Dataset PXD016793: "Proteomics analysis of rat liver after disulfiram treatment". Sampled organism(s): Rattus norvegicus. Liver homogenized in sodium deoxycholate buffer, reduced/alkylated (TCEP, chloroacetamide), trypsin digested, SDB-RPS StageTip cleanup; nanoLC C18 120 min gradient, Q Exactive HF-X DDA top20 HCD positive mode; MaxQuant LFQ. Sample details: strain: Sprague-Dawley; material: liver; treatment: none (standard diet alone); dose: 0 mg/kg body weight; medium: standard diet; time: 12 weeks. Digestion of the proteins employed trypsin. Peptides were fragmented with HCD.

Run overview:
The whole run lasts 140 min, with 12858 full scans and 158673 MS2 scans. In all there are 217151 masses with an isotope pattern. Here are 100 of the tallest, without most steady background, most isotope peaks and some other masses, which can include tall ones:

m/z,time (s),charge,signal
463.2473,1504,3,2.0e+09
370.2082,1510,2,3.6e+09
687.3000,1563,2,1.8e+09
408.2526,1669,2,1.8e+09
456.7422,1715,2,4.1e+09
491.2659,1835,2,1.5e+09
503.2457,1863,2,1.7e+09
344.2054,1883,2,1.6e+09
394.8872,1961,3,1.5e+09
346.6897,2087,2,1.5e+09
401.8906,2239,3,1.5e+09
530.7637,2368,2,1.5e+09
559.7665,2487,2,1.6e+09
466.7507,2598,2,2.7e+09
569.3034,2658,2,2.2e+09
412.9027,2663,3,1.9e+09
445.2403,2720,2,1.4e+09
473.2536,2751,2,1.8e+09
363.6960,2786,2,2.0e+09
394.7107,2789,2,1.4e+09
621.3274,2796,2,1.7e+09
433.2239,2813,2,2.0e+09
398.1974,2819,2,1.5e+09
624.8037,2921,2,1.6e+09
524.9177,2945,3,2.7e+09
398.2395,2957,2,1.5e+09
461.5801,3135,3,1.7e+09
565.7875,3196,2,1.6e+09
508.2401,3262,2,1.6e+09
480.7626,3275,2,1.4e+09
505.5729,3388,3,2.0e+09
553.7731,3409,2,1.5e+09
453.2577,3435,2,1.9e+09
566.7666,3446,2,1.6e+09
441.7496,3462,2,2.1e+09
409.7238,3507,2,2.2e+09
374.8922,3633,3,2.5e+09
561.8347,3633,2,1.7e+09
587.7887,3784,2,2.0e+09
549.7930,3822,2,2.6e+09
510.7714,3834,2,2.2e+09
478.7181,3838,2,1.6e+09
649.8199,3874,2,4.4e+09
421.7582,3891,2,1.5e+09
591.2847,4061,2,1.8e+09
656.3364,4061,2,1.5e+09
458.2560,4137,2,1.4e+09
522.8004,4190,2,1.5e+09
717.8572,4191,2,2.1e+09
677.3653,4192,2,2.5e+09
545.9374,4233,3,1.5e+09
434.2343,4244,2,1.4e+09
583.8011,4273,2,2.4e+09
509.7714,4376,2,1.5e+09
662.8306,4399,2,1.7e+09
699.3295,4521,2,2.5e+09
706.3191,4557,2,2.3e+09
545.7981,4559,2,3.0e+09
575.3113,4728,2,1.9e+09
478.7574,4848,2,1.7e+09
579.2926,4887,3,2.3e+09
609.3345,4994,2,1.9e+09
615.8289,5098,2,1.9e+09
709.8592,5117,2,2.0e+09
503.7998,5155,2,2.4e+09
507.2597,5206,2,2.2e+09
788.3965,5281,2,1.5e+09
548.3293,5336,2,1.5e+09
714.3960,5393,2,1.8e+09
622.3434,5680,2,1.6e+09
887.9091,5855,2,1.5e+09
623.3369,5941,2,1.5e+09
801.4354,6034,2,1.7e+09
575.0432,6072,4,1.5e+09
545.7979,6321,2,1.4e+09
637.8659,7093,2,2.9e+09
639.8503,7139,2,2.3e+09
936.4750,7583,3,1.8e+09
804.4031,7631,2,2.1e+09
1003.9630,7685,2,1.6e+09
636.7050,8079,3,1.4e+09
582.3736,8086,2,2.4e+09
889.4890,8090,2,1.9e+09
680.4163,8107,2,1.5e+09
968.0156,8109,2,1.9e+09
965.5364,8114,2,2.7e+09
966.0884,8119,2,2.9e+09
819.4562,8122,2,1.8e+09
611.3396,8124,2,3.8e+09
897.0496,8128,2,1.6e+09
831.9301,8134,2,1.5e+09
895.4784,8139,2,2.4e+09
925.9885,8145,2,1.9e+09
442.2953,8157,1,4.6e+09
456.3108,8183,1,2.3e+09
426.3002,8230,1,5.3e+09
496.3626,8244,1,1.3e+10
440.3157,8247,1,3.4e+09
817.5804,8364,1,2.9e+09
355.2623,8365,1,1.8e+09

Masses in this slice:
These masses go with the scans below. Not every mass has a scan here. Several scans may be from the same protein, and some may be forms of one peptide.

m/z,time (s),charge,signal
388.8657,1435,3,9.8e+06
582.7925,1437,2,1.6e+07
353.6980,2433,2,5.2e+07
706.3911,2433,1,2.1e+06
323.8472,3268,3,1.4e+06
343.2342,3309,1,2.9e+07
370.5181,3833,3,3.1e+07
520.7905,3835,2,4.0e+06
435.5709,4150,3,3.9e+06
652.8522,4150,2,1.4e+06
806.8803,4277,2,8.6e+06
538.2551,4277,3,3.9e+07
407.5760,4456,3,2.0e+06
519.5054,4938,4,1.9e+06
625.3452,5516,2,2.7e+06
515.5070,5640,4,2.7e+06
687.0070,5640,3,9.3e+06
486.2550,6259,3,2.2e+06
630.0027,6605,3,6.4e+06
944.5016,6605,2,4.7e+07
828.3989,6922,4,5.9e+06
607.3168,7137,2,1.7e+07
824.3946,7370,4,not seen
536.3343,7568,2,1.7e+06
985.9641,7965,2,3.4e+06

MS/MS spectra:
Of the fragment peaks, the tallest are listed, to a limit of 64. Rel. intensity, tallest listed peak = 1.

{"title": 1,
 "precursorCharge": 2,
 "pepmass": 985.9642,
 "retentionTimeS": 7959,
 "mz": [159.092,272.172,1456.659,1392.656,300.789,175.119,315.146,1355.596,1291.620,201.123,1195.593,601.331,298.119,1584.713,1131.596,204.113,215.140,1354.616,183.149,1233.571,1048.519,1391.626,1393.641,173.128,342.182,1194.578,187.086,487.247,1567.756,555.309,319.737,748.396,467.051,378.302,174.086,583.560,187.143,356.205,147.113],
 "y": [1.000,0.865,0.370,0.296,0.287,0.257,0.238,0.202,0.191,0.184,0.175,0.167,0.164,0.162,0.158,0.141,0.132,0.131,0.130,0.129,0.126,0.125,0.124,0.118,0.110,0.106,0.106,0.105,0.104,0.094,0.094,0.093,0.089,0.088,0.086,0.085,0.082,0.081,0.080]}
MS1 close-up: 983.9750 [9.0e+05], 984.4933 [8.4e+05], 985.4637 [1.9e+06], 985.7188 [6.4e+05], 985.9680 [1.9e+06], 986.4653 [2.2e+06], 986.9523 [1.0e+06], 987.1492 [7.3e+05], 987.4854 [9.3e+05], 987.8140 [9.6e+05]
Proposed peptide: SLWQTC[+57.0215]GELM[+15.9949]FSLEPR isolated at M+1
Conf.: probable
Protein: Dipeptidyl peptidase 3 (Dpp3, O55096)
Labelled peaks: 159.09 = immonium W; 272.17 = y2; 175.12 = y1; 315.15 = WQ internal; 201.12 = b2; 601.33 = y5; 1354.62 = y11; 173.13 = a2; 1194.58 = y10; 748.40 = y6

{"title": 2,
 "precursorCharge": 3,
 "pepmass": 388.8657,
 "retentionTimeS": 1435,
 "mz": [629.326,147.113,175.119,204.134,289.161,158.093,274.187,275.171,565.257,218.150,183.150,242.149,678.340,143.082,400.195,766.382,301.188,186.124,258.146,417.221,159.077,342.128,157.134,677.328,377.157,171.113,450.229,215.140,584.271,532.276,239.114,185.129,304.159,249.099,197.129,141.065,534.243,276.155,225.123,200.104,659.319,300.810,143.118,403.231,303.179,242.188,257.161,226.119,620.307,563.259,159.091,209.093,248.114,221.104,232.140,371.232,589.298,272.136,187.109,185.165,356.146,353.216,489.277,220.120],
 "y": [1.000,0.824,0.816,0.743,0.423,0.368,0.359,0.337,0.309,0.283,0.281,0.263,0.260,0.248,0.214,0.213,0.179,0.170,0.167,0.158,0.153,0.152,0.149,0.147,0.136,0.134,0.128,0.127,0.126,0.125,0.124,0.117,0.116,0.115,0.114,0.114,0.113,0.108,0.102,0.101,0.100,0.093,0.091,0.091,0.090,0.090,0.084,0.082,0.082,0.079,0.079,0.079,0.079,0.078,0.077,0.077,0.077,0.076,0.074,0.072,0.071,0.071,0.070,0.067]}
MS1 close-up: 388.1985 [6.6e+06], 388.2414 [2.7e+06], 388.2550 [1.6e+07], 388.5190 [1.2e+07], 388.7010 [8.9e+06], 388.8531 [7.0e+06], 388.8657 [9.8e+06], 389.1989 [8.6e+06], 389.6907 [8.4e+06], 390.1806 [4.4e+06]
Proposed peptide: AAQQHPEEVR
Conf.: probable
Protein: Dipeptidyl peptidase 3 (Dpp3, O55096)
Labelled peaks: 629.33 = y5; 175.12 = y1; 158.09 = y1-NH3; 274.19 = y2; 143.08 = b2; 766.38 = y6; 532.28 = y4; 403.23 = y3; 257.16 = y2-NH3; 356.15 = PEE internal

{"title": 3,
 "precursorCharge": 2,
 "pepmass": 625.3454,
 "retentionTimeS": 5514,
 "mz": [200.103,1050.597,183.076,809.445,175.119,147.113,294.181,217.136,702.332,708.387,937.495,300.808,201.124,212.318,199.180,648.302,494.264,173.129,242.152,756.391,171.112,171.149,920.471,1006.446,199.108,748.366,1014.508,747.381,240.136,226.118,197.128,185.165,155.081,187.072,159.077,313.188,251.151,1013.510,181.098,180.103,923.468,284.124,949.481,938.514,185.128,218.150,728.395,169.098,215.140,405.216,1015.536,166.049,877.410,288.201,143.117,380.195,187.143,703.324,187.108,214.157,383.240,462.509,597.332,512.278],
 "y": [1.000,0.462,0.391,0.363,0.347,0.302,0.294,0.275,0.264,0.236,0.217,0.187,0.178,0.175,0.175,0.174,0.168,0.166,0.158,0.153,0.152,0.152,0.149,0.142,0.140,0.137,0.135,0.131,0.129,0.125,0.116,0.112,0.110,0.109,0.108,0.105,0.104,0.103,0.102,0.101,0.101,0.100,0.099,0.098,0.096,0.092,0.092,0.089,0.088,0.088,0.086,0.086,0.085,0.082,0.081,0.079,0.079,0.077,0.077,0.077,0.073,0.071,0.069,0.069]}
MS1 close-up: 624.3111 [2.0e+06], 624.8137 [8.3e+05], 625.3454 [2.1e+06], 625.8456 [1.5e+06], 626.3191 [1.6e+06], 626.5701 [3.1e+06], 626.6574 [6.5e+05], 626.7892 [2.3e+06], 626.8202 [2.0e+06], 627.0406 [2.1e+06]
Proposed peptide: AQLQTTLAEFK
Conf.: confident
Protein: C-type lectin domain family 4, member G (Clec4g, A0A0G2JU13)
Labelled peaks: 200.10 = b2; 1050.60 = y9; 183.08 = b2-NH3; 809.45 = y7; 147.11 = y1; 294.18 = y2; 708.39 = y6; 937.50 = y8; 494.26 = y4; 920.47 = y8-NH3; 313.19 = b3; 405.22 = y7²⁺

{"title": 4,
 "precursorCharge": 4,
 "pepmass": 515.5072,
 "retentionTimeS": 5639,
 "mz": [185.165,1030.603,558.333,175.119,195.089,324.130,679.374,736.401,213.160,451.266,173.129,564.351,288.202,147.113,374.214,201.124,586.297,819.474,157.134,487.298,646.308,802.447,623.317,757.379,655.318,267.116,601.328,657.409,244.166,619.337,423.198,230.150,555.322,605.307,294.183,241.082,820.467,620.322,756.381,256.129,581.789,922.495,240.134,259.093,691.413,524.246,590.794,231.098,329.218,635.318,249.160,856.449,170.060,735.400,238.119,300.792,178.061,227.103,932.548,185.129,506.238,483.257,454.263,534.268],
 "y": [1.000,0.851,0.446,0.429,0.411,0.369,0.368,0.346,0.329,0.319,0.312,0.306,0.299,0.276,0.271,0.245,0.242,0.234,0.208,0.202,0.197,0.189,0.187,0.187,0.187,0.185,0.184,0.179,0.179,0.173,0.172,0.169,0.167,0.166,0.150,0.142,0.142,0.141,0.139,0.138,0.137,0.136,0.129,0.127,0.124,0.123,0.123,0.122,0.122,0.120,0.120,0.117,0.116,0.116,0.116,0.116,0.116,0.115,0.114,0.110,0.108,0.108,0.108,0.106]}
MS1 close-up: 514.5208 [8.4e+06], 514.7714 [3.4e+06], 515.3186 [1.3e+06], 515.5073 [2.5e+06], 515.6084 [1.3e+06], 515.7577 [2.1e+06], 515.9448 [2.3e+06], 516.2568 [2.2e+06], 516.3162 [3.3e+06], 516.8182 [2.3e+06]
Proposed peptide: EKLTFMEEEDKDLYIR
Conf.: confident
Protein: Dipeptidyl peptidase 3 (Dpp3, O55096)
Labelled peaks: 175.12 = y1; 679.37 = y5; 451.27 = y3; 564.35 = y4; 288.20 = y2; 646.31 = y10-H2O²⁺; 655.32 = y10²⁺; 601.33 = b5-H2O; 619.34 = b5; 230.15 = a2; 581.79 = y9-H2O²⁺; 922.50 = y7; 240.13 = b2-H2O; 590.79 = y9²⁺; 454.26 = b4-H2O

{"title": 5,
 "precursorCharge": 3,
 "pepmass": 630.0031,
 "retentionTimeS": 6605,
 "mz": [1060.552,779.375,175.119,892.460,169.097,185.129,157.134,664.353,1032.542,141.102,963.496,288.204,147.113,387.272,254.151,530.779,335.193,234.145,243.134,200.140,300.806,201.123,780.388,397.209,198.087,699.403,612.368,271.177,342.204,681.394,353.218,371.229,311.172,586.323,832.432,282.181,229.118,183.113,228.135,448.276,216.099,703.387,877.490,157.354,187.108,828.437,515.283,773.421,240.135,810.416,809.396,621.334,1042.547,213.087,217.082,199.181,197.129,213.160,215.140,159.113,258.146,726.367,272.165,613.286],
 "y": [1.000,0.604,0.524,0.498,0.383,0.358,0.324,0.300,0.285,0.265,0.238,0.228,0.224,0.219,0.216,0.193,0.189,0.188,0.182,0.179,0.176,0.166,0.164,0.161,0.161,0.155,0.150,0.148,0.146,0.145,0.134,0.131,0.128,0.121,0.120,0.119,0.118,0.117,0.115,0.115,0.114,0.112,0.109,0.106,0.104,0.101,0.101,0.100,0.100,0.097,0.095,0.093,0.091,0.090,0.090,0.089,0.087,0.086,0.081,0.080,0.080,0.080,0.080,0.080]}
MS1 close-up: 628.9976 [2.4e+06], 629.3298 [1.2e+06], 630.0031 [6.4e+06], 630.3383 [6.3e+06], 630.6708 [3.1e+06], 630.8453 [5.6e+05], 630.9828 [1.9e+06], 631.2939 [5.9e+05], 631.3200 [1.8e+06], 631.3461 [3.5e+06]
Proposed peptide: LASVLNTEPALDSELTSK
Conf.: confident
Protein: Dipeptidyl peptidase 3 (Dpp3, O55096)
Labelled peaks: 1060.55 = y10; 779.38 = y7; 892.46 = y8; 169.10 = PA internal; 185.13 = b2; 157.13 = a2; 664.35 = y6; 141.10 = PA-CO internal; 963.50 = y9; 147.11 = y1; 254.15 = b3-H2O; 530.78 = y10²⁺; 335.19 = y3; 234.15 = y2; 243.13 = EL internal; 200.14 = LN-CO internal; 201.12 = LD-CO internal; 397.21 = PALD internal; 198.09 = NT-H2O internal; 699.40 = b7; 681.39 = b7-H2O; 353.22 = b4-H2O; 371.23 = b4; 282.18 = PAL internal; 229.12 = LD internal; 228.14 = LN internal; 448.28 = y4; 216.10 = NT internal; 187.11 = SV internal; 828.44 = b8; 240.14 = ASV-H2O internal; 1042.55 = y10-H2O; 217.08 = SE internal; 197.13 = LT-H2O internal; 213.16 = VL internal; 215.14 = LT internal; 159.11 = SV-CO internal; 258.15 = ASV internal; 272.17 = b3; 613.29 = PALDSE internal

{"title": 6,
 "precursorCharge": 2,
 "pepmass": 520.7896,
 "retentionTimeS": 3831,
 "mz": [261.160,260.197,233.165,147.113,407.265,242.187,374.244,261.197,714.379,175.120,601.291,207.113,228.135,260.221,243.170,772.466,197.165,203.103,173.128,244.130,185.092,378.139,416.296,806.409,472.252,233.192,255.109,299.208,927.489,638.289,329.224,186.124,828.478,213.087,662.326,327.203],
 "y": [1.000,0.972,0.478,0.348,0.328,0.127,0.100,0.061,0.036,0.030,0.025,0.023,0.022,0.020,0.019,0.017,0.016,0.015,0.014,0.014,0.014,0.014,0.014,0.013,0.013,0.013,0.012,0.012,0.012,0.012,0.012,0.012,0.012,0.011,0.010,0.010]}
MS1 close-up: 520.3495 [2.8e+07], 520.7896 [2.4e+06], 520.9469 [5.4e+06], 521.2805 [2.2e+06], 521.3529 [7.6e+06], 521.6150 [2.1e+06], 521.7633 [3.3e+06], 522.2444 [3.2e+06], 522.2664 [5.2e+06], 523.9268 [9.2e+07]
Proposed peptide: LGGVIEEAPR
Conf.: probable
Protein: C-type lectin domain family 4, member G (Clec4g, A0A0G2JU13)
Labelled peaks: 714.38 = y6; 175.12 = y1; 601.29 = y5; 228.14 = b3; 472.25 = y4; 299.21 = a4; 927.49 = y9; 327.20 = b4

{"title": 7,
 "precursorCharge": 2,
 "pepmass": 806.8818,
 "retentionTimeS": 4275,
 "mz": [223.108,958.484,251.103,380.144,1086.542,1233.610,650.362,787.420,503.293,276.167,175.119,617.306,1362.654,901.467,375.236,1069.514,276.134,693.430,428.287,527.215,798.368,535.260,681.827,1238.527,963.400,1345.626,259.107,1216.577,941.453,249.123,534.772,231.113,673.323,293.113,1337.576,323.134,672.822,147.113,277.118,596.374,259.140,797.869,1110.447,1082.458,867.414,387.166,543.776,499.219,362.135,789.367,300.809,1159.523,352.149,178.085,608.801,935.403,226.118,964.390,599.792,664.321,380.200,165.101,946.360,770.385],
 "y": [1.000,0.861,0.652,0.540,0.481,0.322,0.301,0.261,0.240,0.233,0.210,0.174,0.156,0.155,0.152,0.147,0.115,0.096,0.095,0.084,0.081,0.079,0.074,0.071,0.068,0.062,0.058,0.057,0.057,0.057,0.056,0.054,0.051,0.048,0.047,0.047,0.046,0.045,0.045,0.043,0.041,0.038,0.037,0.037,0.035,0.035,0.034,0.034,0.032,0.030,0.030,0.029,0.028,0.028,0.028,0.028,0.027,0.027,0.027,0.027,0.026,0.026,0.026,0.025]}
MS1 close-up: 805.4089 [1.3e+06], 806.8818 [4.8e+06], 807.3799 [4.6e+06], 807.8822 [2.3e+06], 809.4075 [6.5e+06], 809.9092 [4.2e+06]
Proposed peptide: SYEFQGNHFQVTR
Conf.: confident
Protein: Dipeptidyl peptidase 3 (Dpp3, O55096)
Labelled peaks: 223.11 = a2; 958.48 = y8; 251.10 = b2; 380.14 = b3; 1086.54 = y9; 1233.61 = y10; 650.36 = y5; 787.42 = y6; 503.29 = y4; 276.17 = y2; 175.12 = y1; 617.31 = y10²⁺; 1362.65 = y11; 901.47 = y7; 375.24 = y3; 1069.51 = y9-NH3; 276.13 = FQ internal; 527.22 = b4; 798.37 = precursor-NH3²⁺; 535.26 = y9-NH3²⁺; 681.83 = y11²⁺; 1238.53 = b10; 963.40 = b8; 1345.63 = y11-NH3; 259.11 = EF-H2O internal; 1216.58 = y10-NH3; 941.45 = y8-NH3; 249.12 = EF-CO internal; 534.77 = y9-H2O²⁺; 673.32 = y11-NH3²⁺; 293.11 = YE internal; 1337.58 = b11; 672.82 = y11-H2O²⁺; 277.12 = EF internal; 259.14 = y2-NH3; 797.87 = precursor-H2O²⁺; 543.78 = y9²⁺; 499.22 = a4; 362.14 = b3-H2O; 352.15 = a3; 608.80 = y10-NH3²⁺; 935.40 = a8; 946.36 = b8-NH3; 770.39 = y6-NH3

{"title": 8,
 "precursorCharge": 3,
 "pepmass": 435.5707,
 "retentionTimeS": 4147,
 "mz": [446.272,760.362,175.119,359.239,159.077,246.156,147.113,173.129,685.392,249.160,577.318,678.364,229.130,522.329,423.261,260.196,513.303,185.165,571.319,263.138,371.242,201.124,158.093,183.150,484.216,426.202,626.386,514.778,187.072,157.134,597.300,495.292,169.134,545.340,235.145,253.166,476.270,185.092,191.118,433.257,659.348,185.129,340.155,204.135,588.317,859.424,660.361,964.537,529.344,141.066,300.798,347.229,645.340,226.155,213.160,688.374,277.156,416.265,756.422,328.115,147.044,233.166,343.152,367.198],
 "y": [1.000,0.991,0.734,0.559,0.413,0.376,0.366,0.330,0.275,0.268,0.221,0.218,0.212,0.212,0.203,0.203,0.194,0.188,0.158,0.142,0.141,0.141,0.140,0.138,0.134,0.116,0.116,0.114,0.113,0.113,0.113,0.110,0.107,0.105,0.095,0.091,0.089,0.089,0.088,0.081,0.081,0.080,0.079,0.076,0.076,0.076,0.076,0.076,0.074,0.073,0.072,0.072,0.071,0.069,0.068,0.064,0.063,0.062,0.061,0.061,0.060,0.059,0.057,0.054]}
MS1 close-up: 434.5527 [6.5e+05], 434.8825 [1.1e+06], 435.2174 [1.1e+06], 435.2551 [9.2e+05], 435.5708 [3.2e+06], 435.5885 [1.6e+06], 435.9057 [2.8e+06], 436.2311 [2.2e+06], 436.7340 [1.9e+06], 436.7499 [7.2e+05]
Proposed peptide: YLRPDDVSLAR
Conf.: confident
Protein: Importin 4 (Predicted), isoform CRA_b (Ipo4, A6KH24)
Labelled peaks: 446.27 = y4; 760.36 = b6; 175.12 = y1; 359.24 = y3; 246.16 = y2; 173.13 = SL-CO internal; 249.16 = a2; 229.13 = y2-NH3; 571.32 = y10²⁺; 201.12 = SL internal; 158.09 = y1-NH3; 484.22 = RPDD internal; 514.78 = y9²⁺; 157.13 = LA-CO internal; 545.34 = y5; 433.26 = b3; 185.13 = LA internal; 859.42 = b7; 660.36 = y6; 645.34 = b5; 277.16 = b2; 328.12 = PDD internal

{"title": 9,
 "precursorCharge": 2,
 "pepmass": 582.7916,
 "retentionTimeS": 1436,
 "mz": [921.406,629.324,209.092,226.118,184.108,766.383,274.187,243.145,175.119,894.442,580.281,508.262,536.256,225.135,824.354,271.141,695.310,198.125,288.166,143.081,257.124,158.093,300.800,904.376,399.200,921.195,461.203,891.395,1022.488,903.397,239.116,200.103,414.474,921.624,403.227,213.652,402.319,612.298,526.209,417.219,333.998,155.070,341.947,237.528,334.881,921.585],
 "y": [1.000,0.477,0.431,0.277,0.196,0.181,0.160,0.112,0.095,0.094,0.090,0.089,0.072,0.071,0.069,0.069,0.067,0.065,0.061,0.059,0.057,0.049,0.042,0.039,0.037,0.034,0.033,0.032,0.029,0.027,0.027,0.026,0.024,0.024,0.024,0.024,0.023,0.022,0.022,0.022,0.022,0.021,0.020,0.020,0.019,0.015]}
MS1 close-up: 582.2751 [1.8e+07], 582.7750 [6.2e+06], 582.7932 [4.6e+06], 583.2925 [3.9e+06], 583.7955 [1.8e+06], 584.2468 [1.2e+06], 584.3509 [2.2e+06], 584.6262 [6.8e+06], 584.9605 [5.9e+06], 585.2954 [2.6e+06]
The same neutral mass as scan 2, at another charge and at about the same time. The peaks in common include scan 2's b2, y1, y2, y3, y5 and y6.
Proposed peptide: AAQQHPEEVR
Conf.: confident
Protein: Dipeptidyl peptidase 3 (Dpp3, O55096)
Labelled peaks: 629.32 = y5; 766.38 = y6; 274.19 = y2; 243.15 = a3; 175.12 = y1; 894.44 = y7; 508.26 = a5; 536.26 = b5; 271.14 = b3; 143.08 = b2; 158.09 = y1-NH3; 399.20 = b4; 891.40 = b8; 403.23 = y3; 612.30 = y5-NH3

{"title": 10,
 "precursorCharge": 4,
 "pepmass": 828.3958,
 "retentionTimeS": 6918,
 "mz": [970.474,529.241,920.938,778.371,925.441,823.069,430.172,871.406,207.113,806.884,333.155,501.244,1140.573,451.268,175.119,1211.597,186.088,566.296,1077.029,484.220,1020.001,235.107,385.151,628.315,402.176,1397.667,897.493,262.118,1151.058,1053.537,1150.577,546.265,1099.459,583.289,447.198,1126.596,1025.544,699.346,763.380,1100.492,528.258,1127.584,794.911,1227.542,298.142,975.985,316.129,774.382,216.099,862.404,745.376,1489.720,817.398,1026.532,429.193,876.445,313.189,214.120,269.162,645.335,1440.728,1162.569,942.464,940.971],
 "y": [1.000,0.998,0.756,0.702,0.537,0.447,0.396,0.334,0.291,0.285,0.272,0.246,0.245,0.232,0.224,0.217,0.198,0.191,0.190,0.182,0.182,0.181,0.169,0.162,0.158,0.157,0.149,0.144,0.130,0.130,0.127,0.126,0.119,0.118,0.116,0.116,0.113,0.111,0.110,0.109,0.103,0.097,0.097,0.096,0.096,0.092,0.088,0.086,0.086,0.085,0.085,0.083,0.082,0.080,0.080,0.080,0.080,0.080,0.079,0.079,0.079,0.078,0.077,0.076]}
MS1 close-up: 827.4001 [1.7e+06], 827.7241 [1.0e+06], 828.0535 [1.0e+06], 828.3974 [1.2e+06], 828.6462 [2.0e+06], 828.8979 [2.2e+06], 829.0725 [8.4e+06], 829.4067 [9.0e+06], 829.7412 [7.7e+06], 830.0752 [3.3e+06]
Proposed peptide: AYAANSHQEQM[+15.9949]LAQYVESFTQGSIEAHKR
Conf.: probable
Protein: Dipeptidyl peptidase 3 (Dpp3, O55096)
Labelled peaks: 207.11 = a2; 175.12 = y1; 235.11 = b2; 897.49 = y8; 1126.60 = y10; 1025.54 = y9; 1100.49 = b10; 794.91 = y14²⁺; 1227.54 = b22-NH3²⁺; 975.99 = y17²⁺; 745.38 = y13²⁺; 1489.72 = y13; 876.45 = y15²⁺; 214.12 = y5³⁺

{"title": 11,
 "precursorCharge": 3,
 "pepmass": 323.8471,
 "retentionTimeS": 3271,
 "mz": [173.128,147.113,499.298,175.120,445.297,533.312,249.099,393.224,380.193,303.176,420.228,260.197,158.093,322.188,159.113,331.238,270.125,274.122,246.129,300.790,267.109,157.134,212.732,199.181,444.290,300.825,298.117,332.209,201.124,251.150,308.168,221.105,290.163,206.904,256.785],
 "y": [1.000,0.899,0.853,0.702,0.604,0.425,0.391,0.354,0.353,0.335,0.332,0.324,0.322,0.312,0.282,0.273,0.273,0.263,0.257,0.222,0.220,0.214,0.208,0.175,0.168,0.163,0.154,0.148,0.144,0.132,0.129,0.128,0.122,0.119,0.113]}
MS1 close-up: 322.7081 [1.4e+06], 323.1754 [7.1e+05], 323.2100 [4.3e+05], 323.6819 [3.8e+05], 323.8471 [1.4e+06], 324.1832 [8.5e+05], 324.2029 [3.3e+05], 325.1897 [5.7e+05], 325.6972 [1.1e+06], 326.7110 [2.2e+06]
Proposed peptide: not identified

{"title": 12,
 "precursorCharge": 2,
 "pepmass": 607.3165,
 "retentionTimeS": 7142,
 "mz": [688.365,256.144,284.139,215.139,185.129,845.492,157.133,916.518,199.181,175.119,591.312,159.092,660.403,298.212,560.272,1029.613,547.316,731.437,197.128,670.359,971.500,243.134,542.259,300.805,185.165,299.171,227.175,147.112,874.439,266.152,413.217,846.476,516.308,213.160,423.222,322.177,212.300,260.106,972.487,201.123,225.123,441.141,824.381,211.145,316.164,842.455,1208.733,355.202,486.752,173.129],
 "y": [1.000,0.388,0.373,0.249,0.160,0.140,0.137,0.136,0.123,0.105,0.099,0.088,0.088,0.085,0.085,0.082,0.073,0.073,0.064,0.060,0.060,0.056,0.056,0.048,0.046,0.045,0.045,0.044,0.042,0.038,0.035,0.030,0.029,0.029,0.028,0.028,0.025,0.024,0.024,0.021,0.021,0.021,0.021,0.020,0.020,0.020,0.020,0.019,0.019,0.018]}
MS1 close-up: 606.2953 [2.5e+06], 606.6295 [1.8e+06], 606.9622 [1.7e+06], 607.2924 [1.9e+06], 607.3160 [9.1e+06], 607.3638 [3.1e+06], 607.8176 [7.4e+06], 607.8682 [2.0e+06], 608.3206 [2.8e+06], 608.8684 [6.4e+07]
Proposed peptide: ELPWPPAFEK
Conf.: confident
Protein: Dipeptidyl peptidase 3 (Dpp3, O55096)
Labelled peaks: 688.37 = y6; 215.14 = a2; 591.31 = y5; 159.09 = immonium W; 670.36 = y6-H2O; 971.50 = y8; 243.13 = b2; 542.26 = PPAFE internal; 147.11 = y1; 874.44 = y7; 266.15 = PPA internal; 413.22 = PPAF internal; 423.22 = y3; 322.18 = b3-H2O; 225.12 = b2-H2O; 316.16 = PAF internal
Likely also present: ALLANALTSALR/2 at m/z 607.36, with 175.12 = y1; 185.13 = b2; 298.21 = b3; 547.32 = y5; 660.40 = y6; 731.44 = y7; 916.52 = y9

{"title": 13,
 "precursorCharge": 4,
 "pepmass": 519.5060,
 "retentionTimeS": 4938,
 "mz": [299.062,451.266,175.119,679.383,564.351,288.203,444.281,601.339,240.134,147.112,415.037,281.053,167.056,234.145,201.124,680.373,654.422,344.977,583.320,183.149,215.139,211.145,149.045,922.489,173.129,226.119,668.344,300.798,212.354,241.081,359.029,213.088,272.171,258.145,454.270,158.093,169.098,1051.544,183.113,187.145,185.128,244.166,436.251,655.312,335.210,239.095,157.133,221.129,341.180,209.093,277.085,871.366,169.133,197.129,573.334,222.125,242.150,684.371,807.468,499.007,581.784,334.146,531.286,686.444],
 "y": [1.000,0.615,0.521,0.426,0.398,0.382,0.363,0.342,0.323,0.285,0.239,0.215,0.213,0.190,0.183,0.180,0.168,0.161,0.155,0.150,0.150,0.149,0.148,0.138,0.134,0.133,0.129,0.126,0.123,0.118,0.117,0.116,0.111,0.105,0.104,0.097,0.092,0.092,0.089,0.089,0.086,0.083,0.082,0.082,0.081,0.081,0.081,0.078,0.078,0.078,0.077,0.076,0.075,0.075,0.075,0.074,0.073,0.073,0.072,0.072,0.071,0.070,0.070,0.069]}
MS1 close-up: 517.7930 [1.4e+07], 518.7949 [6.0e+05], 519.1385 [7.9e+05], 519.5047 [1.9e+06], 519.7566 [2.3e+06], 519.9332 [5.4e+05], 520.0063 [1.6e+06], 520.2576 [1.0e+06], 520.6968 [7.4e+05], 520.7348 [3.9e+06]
Compared with scan 4, this peptide measures about 16.00 Da heavier. Shared peaks include that scan's y1, y2, y3, y4, y5, y7 and y10²⁺.
Proposed peptide: EKLTFM[+15.9949]EEEDKDLYIR
Conf.: confident
Protein: Dipeptidyl peptidase 3 (Dpp3, O55096)
Labelled peaks: 451.27 = y3; 175.12 = y1; 679.38 = y5; 564.35 = y4; 288.20 = y2; 601.34 = b5-H2O; 240.13 = b2-H2O; 922.49 = y7; 258.15 = b2; 454.27 = b4-H2O; 158.09 = y1-NH3; 1051.54 = y8; 655.31 = y10²⁺; 807.47 = y6; 581.78 = y9-H2O²⁺

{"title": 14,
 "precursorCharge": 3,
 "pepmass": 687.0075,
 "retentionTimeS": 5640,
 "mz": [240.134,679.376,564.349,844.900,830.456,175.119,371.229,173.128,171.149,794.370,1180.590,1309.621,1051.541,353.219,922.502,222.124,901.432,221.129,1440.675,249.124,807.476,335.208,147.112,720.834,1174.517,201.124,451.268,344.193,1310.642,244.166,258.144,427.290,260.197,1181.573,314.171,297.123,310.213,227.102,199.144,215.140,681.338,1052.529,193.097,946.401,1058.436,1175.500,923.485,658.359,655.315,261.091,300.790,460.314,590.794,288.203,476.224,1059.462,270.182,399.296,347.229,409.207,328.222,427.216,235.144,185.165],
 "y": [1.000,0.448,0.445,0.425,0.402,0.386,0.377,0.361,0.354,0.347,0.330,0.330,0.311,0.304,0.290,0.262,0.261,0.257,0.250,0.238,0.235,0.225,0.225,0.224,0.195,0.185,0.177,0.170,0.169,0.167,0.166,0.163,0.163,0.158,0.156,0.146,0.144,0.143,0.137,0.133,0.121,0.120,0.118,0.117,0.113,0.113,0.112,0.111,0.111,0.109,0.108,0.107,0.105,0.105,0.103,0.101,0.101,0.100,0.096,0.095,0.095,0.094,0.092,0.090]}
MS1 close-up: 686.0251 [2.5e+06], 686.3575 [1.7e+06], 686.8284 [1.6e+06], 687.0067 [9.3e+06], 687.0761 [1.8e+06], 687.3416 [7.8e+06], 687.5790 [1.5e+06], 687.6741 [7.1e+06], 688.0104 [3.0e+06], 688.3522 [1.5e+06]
Same neutral mass as scan 4, at another charge and at about the same time. Shared peaks include scan 4's y1, y2, y3, y4, y5, y7, y9²⁺ and y10²⁺.
Proposed peptide: EKLTFMEEEDKDLYIR
Conf.: confident
Protein: Dipeptidyl peptidase 3 (Dpp3, O55096)
Labelled peaks: 240.13 = b2-H2O; 679.38 = y5; 564.35 = y4; 844.90 = y13²⁺; 175.12 = y1; 371.23 = b3; 794.37 = y12²⁺; 1180.59 = y9; 1309.62 = y10; 1051.54 = y8; 353.22 = b3-H2O; 922.50 = y7; 901.43 = y14²⁺; 221.13 = TF-CO internal; 1440.68 = y11; 249.12 = TF internal; 807.48 = y6; 720.83 = y11²⁺; 451.27 = y3; 258.14 = b2; 215.14 = LT internal; 681.34 = precursor-NH3³⁺; 655.32 = y10²⁺; 261.09 = ME internal; 590.79 = y9²⁺; 288.20 = y2

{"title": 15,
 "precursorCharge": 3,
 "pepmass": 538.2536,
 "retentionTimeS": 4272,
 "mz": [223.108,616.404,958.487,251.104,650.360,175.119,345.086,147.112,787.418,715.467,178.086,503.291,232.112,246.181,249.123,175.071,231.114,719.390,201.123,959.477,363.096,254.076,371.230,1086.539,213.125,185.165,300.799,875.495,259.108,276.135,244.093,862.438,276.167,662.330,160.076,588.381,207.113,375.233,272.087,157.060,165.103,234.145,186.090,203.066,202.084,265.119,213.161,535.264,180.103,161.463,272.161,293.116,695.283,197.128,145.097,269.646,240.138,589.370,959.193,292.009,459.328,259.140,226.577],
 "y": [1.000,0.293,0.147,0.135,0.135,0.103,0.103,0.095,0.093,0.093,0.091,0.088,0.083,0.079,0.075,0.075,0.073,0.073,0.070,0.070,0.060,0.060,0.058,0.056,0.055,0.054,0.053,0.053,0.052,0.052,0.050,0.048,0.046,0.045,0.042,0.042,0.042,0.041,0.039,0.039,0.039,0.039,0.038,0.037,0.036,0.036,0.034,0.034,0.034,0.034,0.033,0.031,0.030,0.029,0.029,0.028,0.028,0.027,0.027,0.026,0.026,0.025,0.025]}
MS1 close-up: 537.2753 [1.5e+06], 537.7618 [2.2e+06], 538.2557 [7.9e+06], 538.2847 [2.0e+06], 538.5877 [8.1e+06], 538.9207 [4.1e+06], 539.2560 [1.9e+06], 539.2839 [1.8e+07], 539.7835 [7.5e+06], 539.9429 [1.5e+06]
Same neutral mass as scan 7, at another charge and at about the same time. The peaks in common include that scan's y1, y2, y3, y4, y5, y6, y8 and y9.
Proposed peptide: SYEFQGNHFQVTR
Conf.: confident
Protein: Dipeptidyl peptidase 3 (Dpp3, O55096)
Labelled peaks: 223.11 = a2; 958.49 = y8; 251.10 = b2; 650.36 = y5; 175.12 = y1; 787.42 = y6; 503.29 = y4; 201.12 = VT internal; 1086.54 = y9; 276.14 = FQ internal; 276.17 = y2; 375.23 = y3; 535.26 = y9-NH3²⁺; 259.14 = y2-NH3

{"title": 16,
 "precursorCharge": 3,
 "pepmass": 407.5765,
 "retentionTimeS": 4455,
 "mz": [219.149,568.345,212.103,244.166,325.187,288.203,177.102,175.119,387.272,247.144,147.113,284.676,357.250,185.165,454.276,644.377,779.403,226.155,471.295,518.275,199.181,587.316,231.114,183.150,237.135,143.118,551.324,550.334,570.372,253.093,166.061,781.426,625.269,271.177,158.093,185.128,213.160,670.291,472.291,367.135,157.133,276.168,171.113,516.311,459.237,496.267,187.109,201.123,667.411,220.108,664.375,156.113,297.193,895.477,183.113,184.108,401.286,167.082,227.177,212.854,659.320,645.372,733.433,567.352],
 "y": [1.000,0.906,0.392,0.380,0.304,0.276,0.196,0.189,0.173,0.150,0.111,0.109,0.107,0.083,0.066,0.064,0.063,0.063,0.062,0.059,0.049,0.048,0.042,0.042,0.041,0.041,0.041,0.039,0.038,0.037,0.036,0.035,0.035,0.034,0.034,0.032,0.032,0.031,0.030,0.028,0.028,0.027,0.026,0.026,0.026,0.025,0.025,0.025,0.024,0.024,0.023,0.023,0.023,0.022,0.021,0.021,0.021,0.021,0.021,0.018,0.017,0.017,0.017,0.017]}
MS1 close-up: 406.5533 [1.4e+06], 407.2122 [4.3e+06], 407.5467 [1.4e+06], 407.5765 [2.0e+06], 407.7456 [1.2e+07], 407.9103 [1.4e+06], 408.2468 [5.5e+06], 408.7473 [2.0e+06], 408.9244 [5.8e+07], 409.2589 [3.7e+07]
Proposed peptide: VLLNHQDLLR
Conf.: probable
Protein: C-type lectin domain family 4, member G (Clec4g, A0A0G2JU13)
Labelled peaks: 288.20 = y2; 175.12 = y1; 185.17 = a2; 644.38 = y5; 781.43 = y6; 271.18 = y2-NH3; 158.09 = y1-NH3; 213.16 = b2; 516.31 = y4; 496.27 = y8-NH3²⁺; 895.48 = y7; 401.29 = y3
Likely also present: FVPNLPK/2 at m/z 407.75, with 147.11 = y1; 244.17 = y2; 247.14 = b2; 357.25 = y3; 471.30 = y4; 568.35 = y5; 667.41 = y6

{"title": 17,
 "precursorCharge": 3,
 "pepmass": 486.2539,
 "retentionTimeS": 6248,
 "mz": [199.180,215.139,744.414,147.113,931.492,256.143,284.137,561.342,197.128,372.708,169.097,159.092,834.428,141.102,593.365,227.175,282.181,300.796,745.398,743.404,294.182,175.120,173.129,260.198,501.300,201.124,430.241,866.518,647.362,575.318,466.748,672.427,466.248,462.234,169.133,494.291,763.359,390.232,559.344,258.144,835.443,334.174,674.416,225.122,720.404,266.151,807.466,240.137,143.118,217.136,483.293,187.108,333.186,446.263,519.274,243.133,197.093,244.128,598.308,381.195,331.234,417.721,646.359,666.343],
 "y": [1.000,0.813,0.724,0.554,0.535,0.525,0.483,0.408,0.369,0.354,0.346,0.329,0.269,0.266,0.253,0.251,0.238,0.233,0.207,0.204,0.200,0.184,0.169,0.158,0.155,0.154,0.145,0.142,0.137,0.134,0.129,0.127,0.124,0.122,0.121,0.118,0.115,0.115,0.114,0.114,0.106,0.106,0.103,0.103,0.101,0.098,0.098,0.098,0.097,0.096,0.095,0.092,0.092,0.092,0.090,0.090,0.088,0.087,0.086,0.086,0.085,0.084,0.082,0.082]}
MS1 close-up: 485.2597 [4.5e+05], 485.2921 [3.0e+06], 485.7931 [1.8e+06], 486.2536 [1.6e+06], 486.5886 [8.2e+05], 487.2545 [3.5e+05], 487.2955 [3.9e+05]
Relative to scan 12, the neutral mass is about 243.12 Da heavier. Shared peaks include scan 12's b2 and y1. Shifted by that mass: that scan's y3 to 666.34 (y5 here), y5 to 834.43 (y7 here), y6 to 931.49 (y8 here).
Proposed peptide: ELPWPPAFEKDK
Conf.: confident
Protein: Dipeptidyl peptidase 3 (Dpp3, O55096)
Labelled peaks: 215.14 = a2; 147.11 = y1; 931.49 = y8; 159.09 = immonium W; 834.43 = y7; 466.75 = y8²⁺+i; 466.25 = y8²⁺; 390.23 = y3; 225.12 = b2-H2O; 266.15 = PPA internal; 187.11 = y3-NH3²⁺; 519.27 = y4; 243.13 = b2; 244.13 = y2-H2O; 598.31 = b10²⁺; 417.72 = y7²⁺; 666.34 = y5
Likely also present: KTVTAM[+15.9949]DVVYALK/3 at m/z 485.60, with 260.20 = y2; 331.23 = y3; 494.29 = y4; 501.30 = b5; 593.37 = y5; 763.36 = b7

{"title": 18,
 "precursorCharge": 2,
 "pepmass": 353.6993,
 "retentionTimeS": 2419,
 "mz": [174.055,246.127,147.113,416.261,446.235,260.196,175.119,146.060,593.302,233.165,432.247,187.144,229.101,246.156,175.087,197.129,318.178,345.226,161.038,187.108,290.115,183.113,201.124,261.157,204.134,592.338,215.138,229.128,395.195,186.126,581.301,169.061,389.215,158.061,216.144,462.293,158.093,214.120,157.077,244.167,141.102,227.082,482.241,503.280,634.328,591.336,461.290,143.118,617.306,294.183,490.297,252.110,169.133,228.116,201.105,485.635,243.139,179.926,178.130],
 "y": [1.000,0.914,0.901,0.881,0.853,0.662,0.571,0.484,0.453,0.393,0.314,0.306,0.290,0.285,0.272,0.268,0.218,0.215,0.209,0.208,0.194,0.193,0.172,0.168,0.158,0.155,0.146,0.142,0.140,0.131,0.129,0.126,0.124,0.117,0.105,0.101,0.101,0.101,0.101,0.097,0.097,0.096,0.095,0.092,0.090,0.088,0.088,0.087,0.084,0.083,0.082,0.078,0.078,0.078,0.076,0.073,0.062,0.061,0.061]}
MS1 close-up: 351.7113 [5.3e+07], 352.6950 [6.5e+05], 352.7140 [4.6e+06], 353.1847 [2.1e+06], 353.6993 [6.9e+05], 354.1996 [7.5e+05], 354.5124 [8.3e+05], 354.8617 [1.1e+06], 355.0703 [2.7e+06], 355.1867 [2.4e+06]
Proposed peptide: LFGAGGGK
Conf.: confident
Protein: Charged multivesicular body protein 4B (Chmp4b, A0A8I5ZP83)
Labelled peaks: 147.11 = y1; 446.24 = b5; 593.30 = y7; 233.17 = a2; 318.18 = b3; 187.11 = y2-NH3; 261.16 = b2; 204.13 = y2; 389.22 = b4

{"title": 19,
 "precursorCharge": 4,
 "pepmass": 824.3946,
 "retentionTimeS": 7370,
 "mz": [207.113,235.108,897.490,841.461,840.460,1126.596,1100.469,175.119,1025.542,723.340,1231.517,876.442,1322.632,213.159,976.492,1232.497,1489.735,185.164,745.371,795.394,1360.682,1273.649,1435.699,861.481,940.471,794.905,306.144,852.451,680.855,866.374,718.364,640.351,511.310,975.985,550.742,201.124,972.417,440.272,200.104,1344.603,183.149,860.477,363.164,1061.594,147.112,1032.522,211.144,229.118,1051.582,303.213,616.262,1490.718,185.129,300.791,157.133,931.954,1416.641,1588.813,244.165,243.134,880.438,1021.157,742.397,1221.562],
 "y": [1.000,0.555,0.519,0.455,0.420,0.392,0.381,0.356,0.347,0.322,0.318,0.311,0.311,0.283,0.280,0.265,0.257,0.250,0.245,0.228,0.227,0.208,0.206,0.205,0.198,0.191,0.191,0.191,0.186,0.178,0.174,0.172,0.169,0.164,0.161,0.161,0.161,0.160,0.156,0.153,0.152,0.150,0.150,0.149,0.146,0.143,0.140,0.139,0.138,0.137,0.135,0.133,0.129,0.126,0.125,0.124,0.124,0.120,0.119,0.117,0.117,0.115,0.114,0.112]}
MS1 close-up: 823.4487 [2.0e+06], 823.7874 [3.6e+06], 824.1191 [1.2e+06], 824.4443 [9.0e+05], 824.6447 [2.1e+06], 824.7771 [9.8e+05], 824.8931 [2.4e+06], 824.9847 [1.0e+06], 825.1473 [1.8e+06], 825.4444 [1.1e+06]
Relative to scan 10, this peptide measures about 16.00 Da lighter. Shared peaks include that scan's y8, y9, y10, y13, y13²⁺, y14²⁺, y15²⁺ and y17²⁺.
Proposed peptide: AYAANSHQEQMLAQYVESFTQGSIEAHKR
Conf.: confident
Protein: Dipeptidyl peptidase 3 (Dpp3, O55096)
Labelled peaks: 207.11 = a2; 235.11 = b2; 897.49 = y8; 841.46 = y7+i; 840.46 = y7; 1126.60 = y10; 1100.47 = b10; 175.12 = y1; 1025.54 = y9; 1231.52 = b11; 876.44 = y15²⁺; 976.49 = y17²⁺+i; 1489.74 = y13; 745.37 = y13²⁺; 1360.68 = y12; 1273.65 = y11; 940.47 = y16²⁺; 794.91 = y14²⁺; 306.14 = b3; 680.86 = y12²⁺; 640.35 = y5; 511.31 = y4; 975.99 = y17²⁺; 550.74 = b10²⁺; 201.12 = SI internal; 972.42 = b9; 440.27 = y3; 200.10 = AQ internal; 1344.60 = b12; 363.16 = AQY internal; 1032.52 = y18²⁺; 229.12 = VE internal; 303.21 = y2; 616.26 = b11²⁺; 185.13 = LA internal; 157.13 = LA-CO internal; 931.95 = y16-NH3²⁺; 1588.81 = y14; 243.13 = IE internal

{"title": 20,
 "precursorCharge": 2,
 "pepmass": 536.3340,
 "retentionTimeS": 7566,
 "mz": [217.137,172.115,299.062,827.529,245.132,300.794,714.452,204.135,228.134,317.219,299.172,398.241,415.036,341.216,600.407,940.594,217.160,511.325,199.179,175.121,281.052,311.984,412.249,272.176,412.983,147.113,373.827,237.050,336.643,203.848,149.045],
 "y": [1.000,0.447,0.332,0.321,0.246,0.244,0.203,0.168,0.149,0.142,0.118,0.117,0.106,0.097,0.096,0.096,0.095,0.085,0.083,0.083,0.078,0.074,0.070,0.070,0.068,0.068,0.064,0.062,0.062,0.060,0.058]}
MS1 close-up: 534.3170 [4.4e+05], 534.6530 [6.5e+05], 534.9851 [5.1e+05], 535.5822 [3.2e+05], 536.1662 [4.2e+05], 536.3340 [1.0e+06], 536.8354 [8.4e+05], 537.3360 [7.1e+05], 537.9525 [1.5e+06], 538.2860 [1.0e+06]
Proposed peptide: MIINLAVLGK
Conf.: confident
Protein: GTPase IMAP family member GIMD1 (Gimd1, B0BMZ3)
Labelled peaks: 217.14 = a2; 827.53 = y8; 245.13 = b2; 714.45 = y7; 204.14 = y2; 228.13 = IN internal; 317.22 = y3; 299.17 = NLA internal; 398.24 = NLAV internal; 341.22 = IIN internal; 600.41 = y6; 147.11 = y1

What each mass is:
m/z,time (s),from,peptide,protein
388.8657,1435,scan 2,AAQQHPEEVR,Dpp3
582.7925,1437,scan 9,AAQQHPEEVR,Dpp3
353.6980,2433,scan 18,LFGAGGGK,Chmp4b
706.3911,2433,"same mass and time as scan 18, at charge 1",LFGAGGGK,Chmp4b
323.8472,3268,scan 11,not assigned,-
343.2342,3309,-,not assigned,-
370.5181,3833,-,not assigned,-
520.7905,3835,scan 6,LGGVIEEAPR,Clec4g
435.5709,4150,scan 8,YLRPDDVSLAR,Ipo4
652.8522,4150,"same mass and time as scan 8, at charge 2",YLRPDDVSLAR,Ipo4
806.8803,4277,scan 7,SYEFQGNHFQVTR,Dpp3
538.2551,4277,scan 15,SYEFQGNHFQVTR,Dpp3
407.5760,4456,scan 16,VLLNHQDLLR,Clec4g
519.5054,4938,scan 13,EKLTFM[+15.9949]EEEDKDLYIR,Dpp3
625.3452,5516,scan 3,AQLQTTLAEFK,Clec4g
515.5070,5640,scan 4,EKLTFMEEEDKDLYIR,Dpp3
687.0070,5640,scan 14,EKLTFMEEEDKDLYIR,Dpp3
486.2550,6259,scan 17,ELPWPPAFEKDK,Dpp3
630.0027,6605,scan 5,LASVLNTEPALDSELTSK,Dpp3
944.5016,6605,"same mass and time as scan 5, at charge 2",LASVLNTEPALDSELTSK,Dpp3
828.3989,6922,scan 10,AYAANSHQEQM[+15.9949]LAQYVESFTQGSIEAHKR,Dpp3
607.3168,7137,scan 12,ELPWPPAFEK,Dpp3
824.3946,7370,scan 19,AYAANSHQEQMLAQYVESFTQGSIEAHKR,Dpp3
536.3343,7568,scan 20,MIINLAVLGK,Gimd1
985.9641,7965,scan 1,SLWQTC[+57.0215]GELM[+15.9949]FSLEPR isolated at M+1,Dpp3

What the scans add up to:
- Scans 1, 2, 4, 5, 7, 9, 10, 12, 13, 14, 15, 17 and 19: 8 peptides of Dipeptidyl peptidase 3 (Dpp3, O55096). These scans cover residues 132-157, 216-233, 236-248, 267-295, 356-367 and 422-437 of its 738 residues.
- Scans 3, 6 and 16: 3 peptides of C-type lectin domain family 4, member G (Clec4g, A0A0G2JU13). These scans cover residues 9-18, 62-71 and 100-110 of its 293 residues.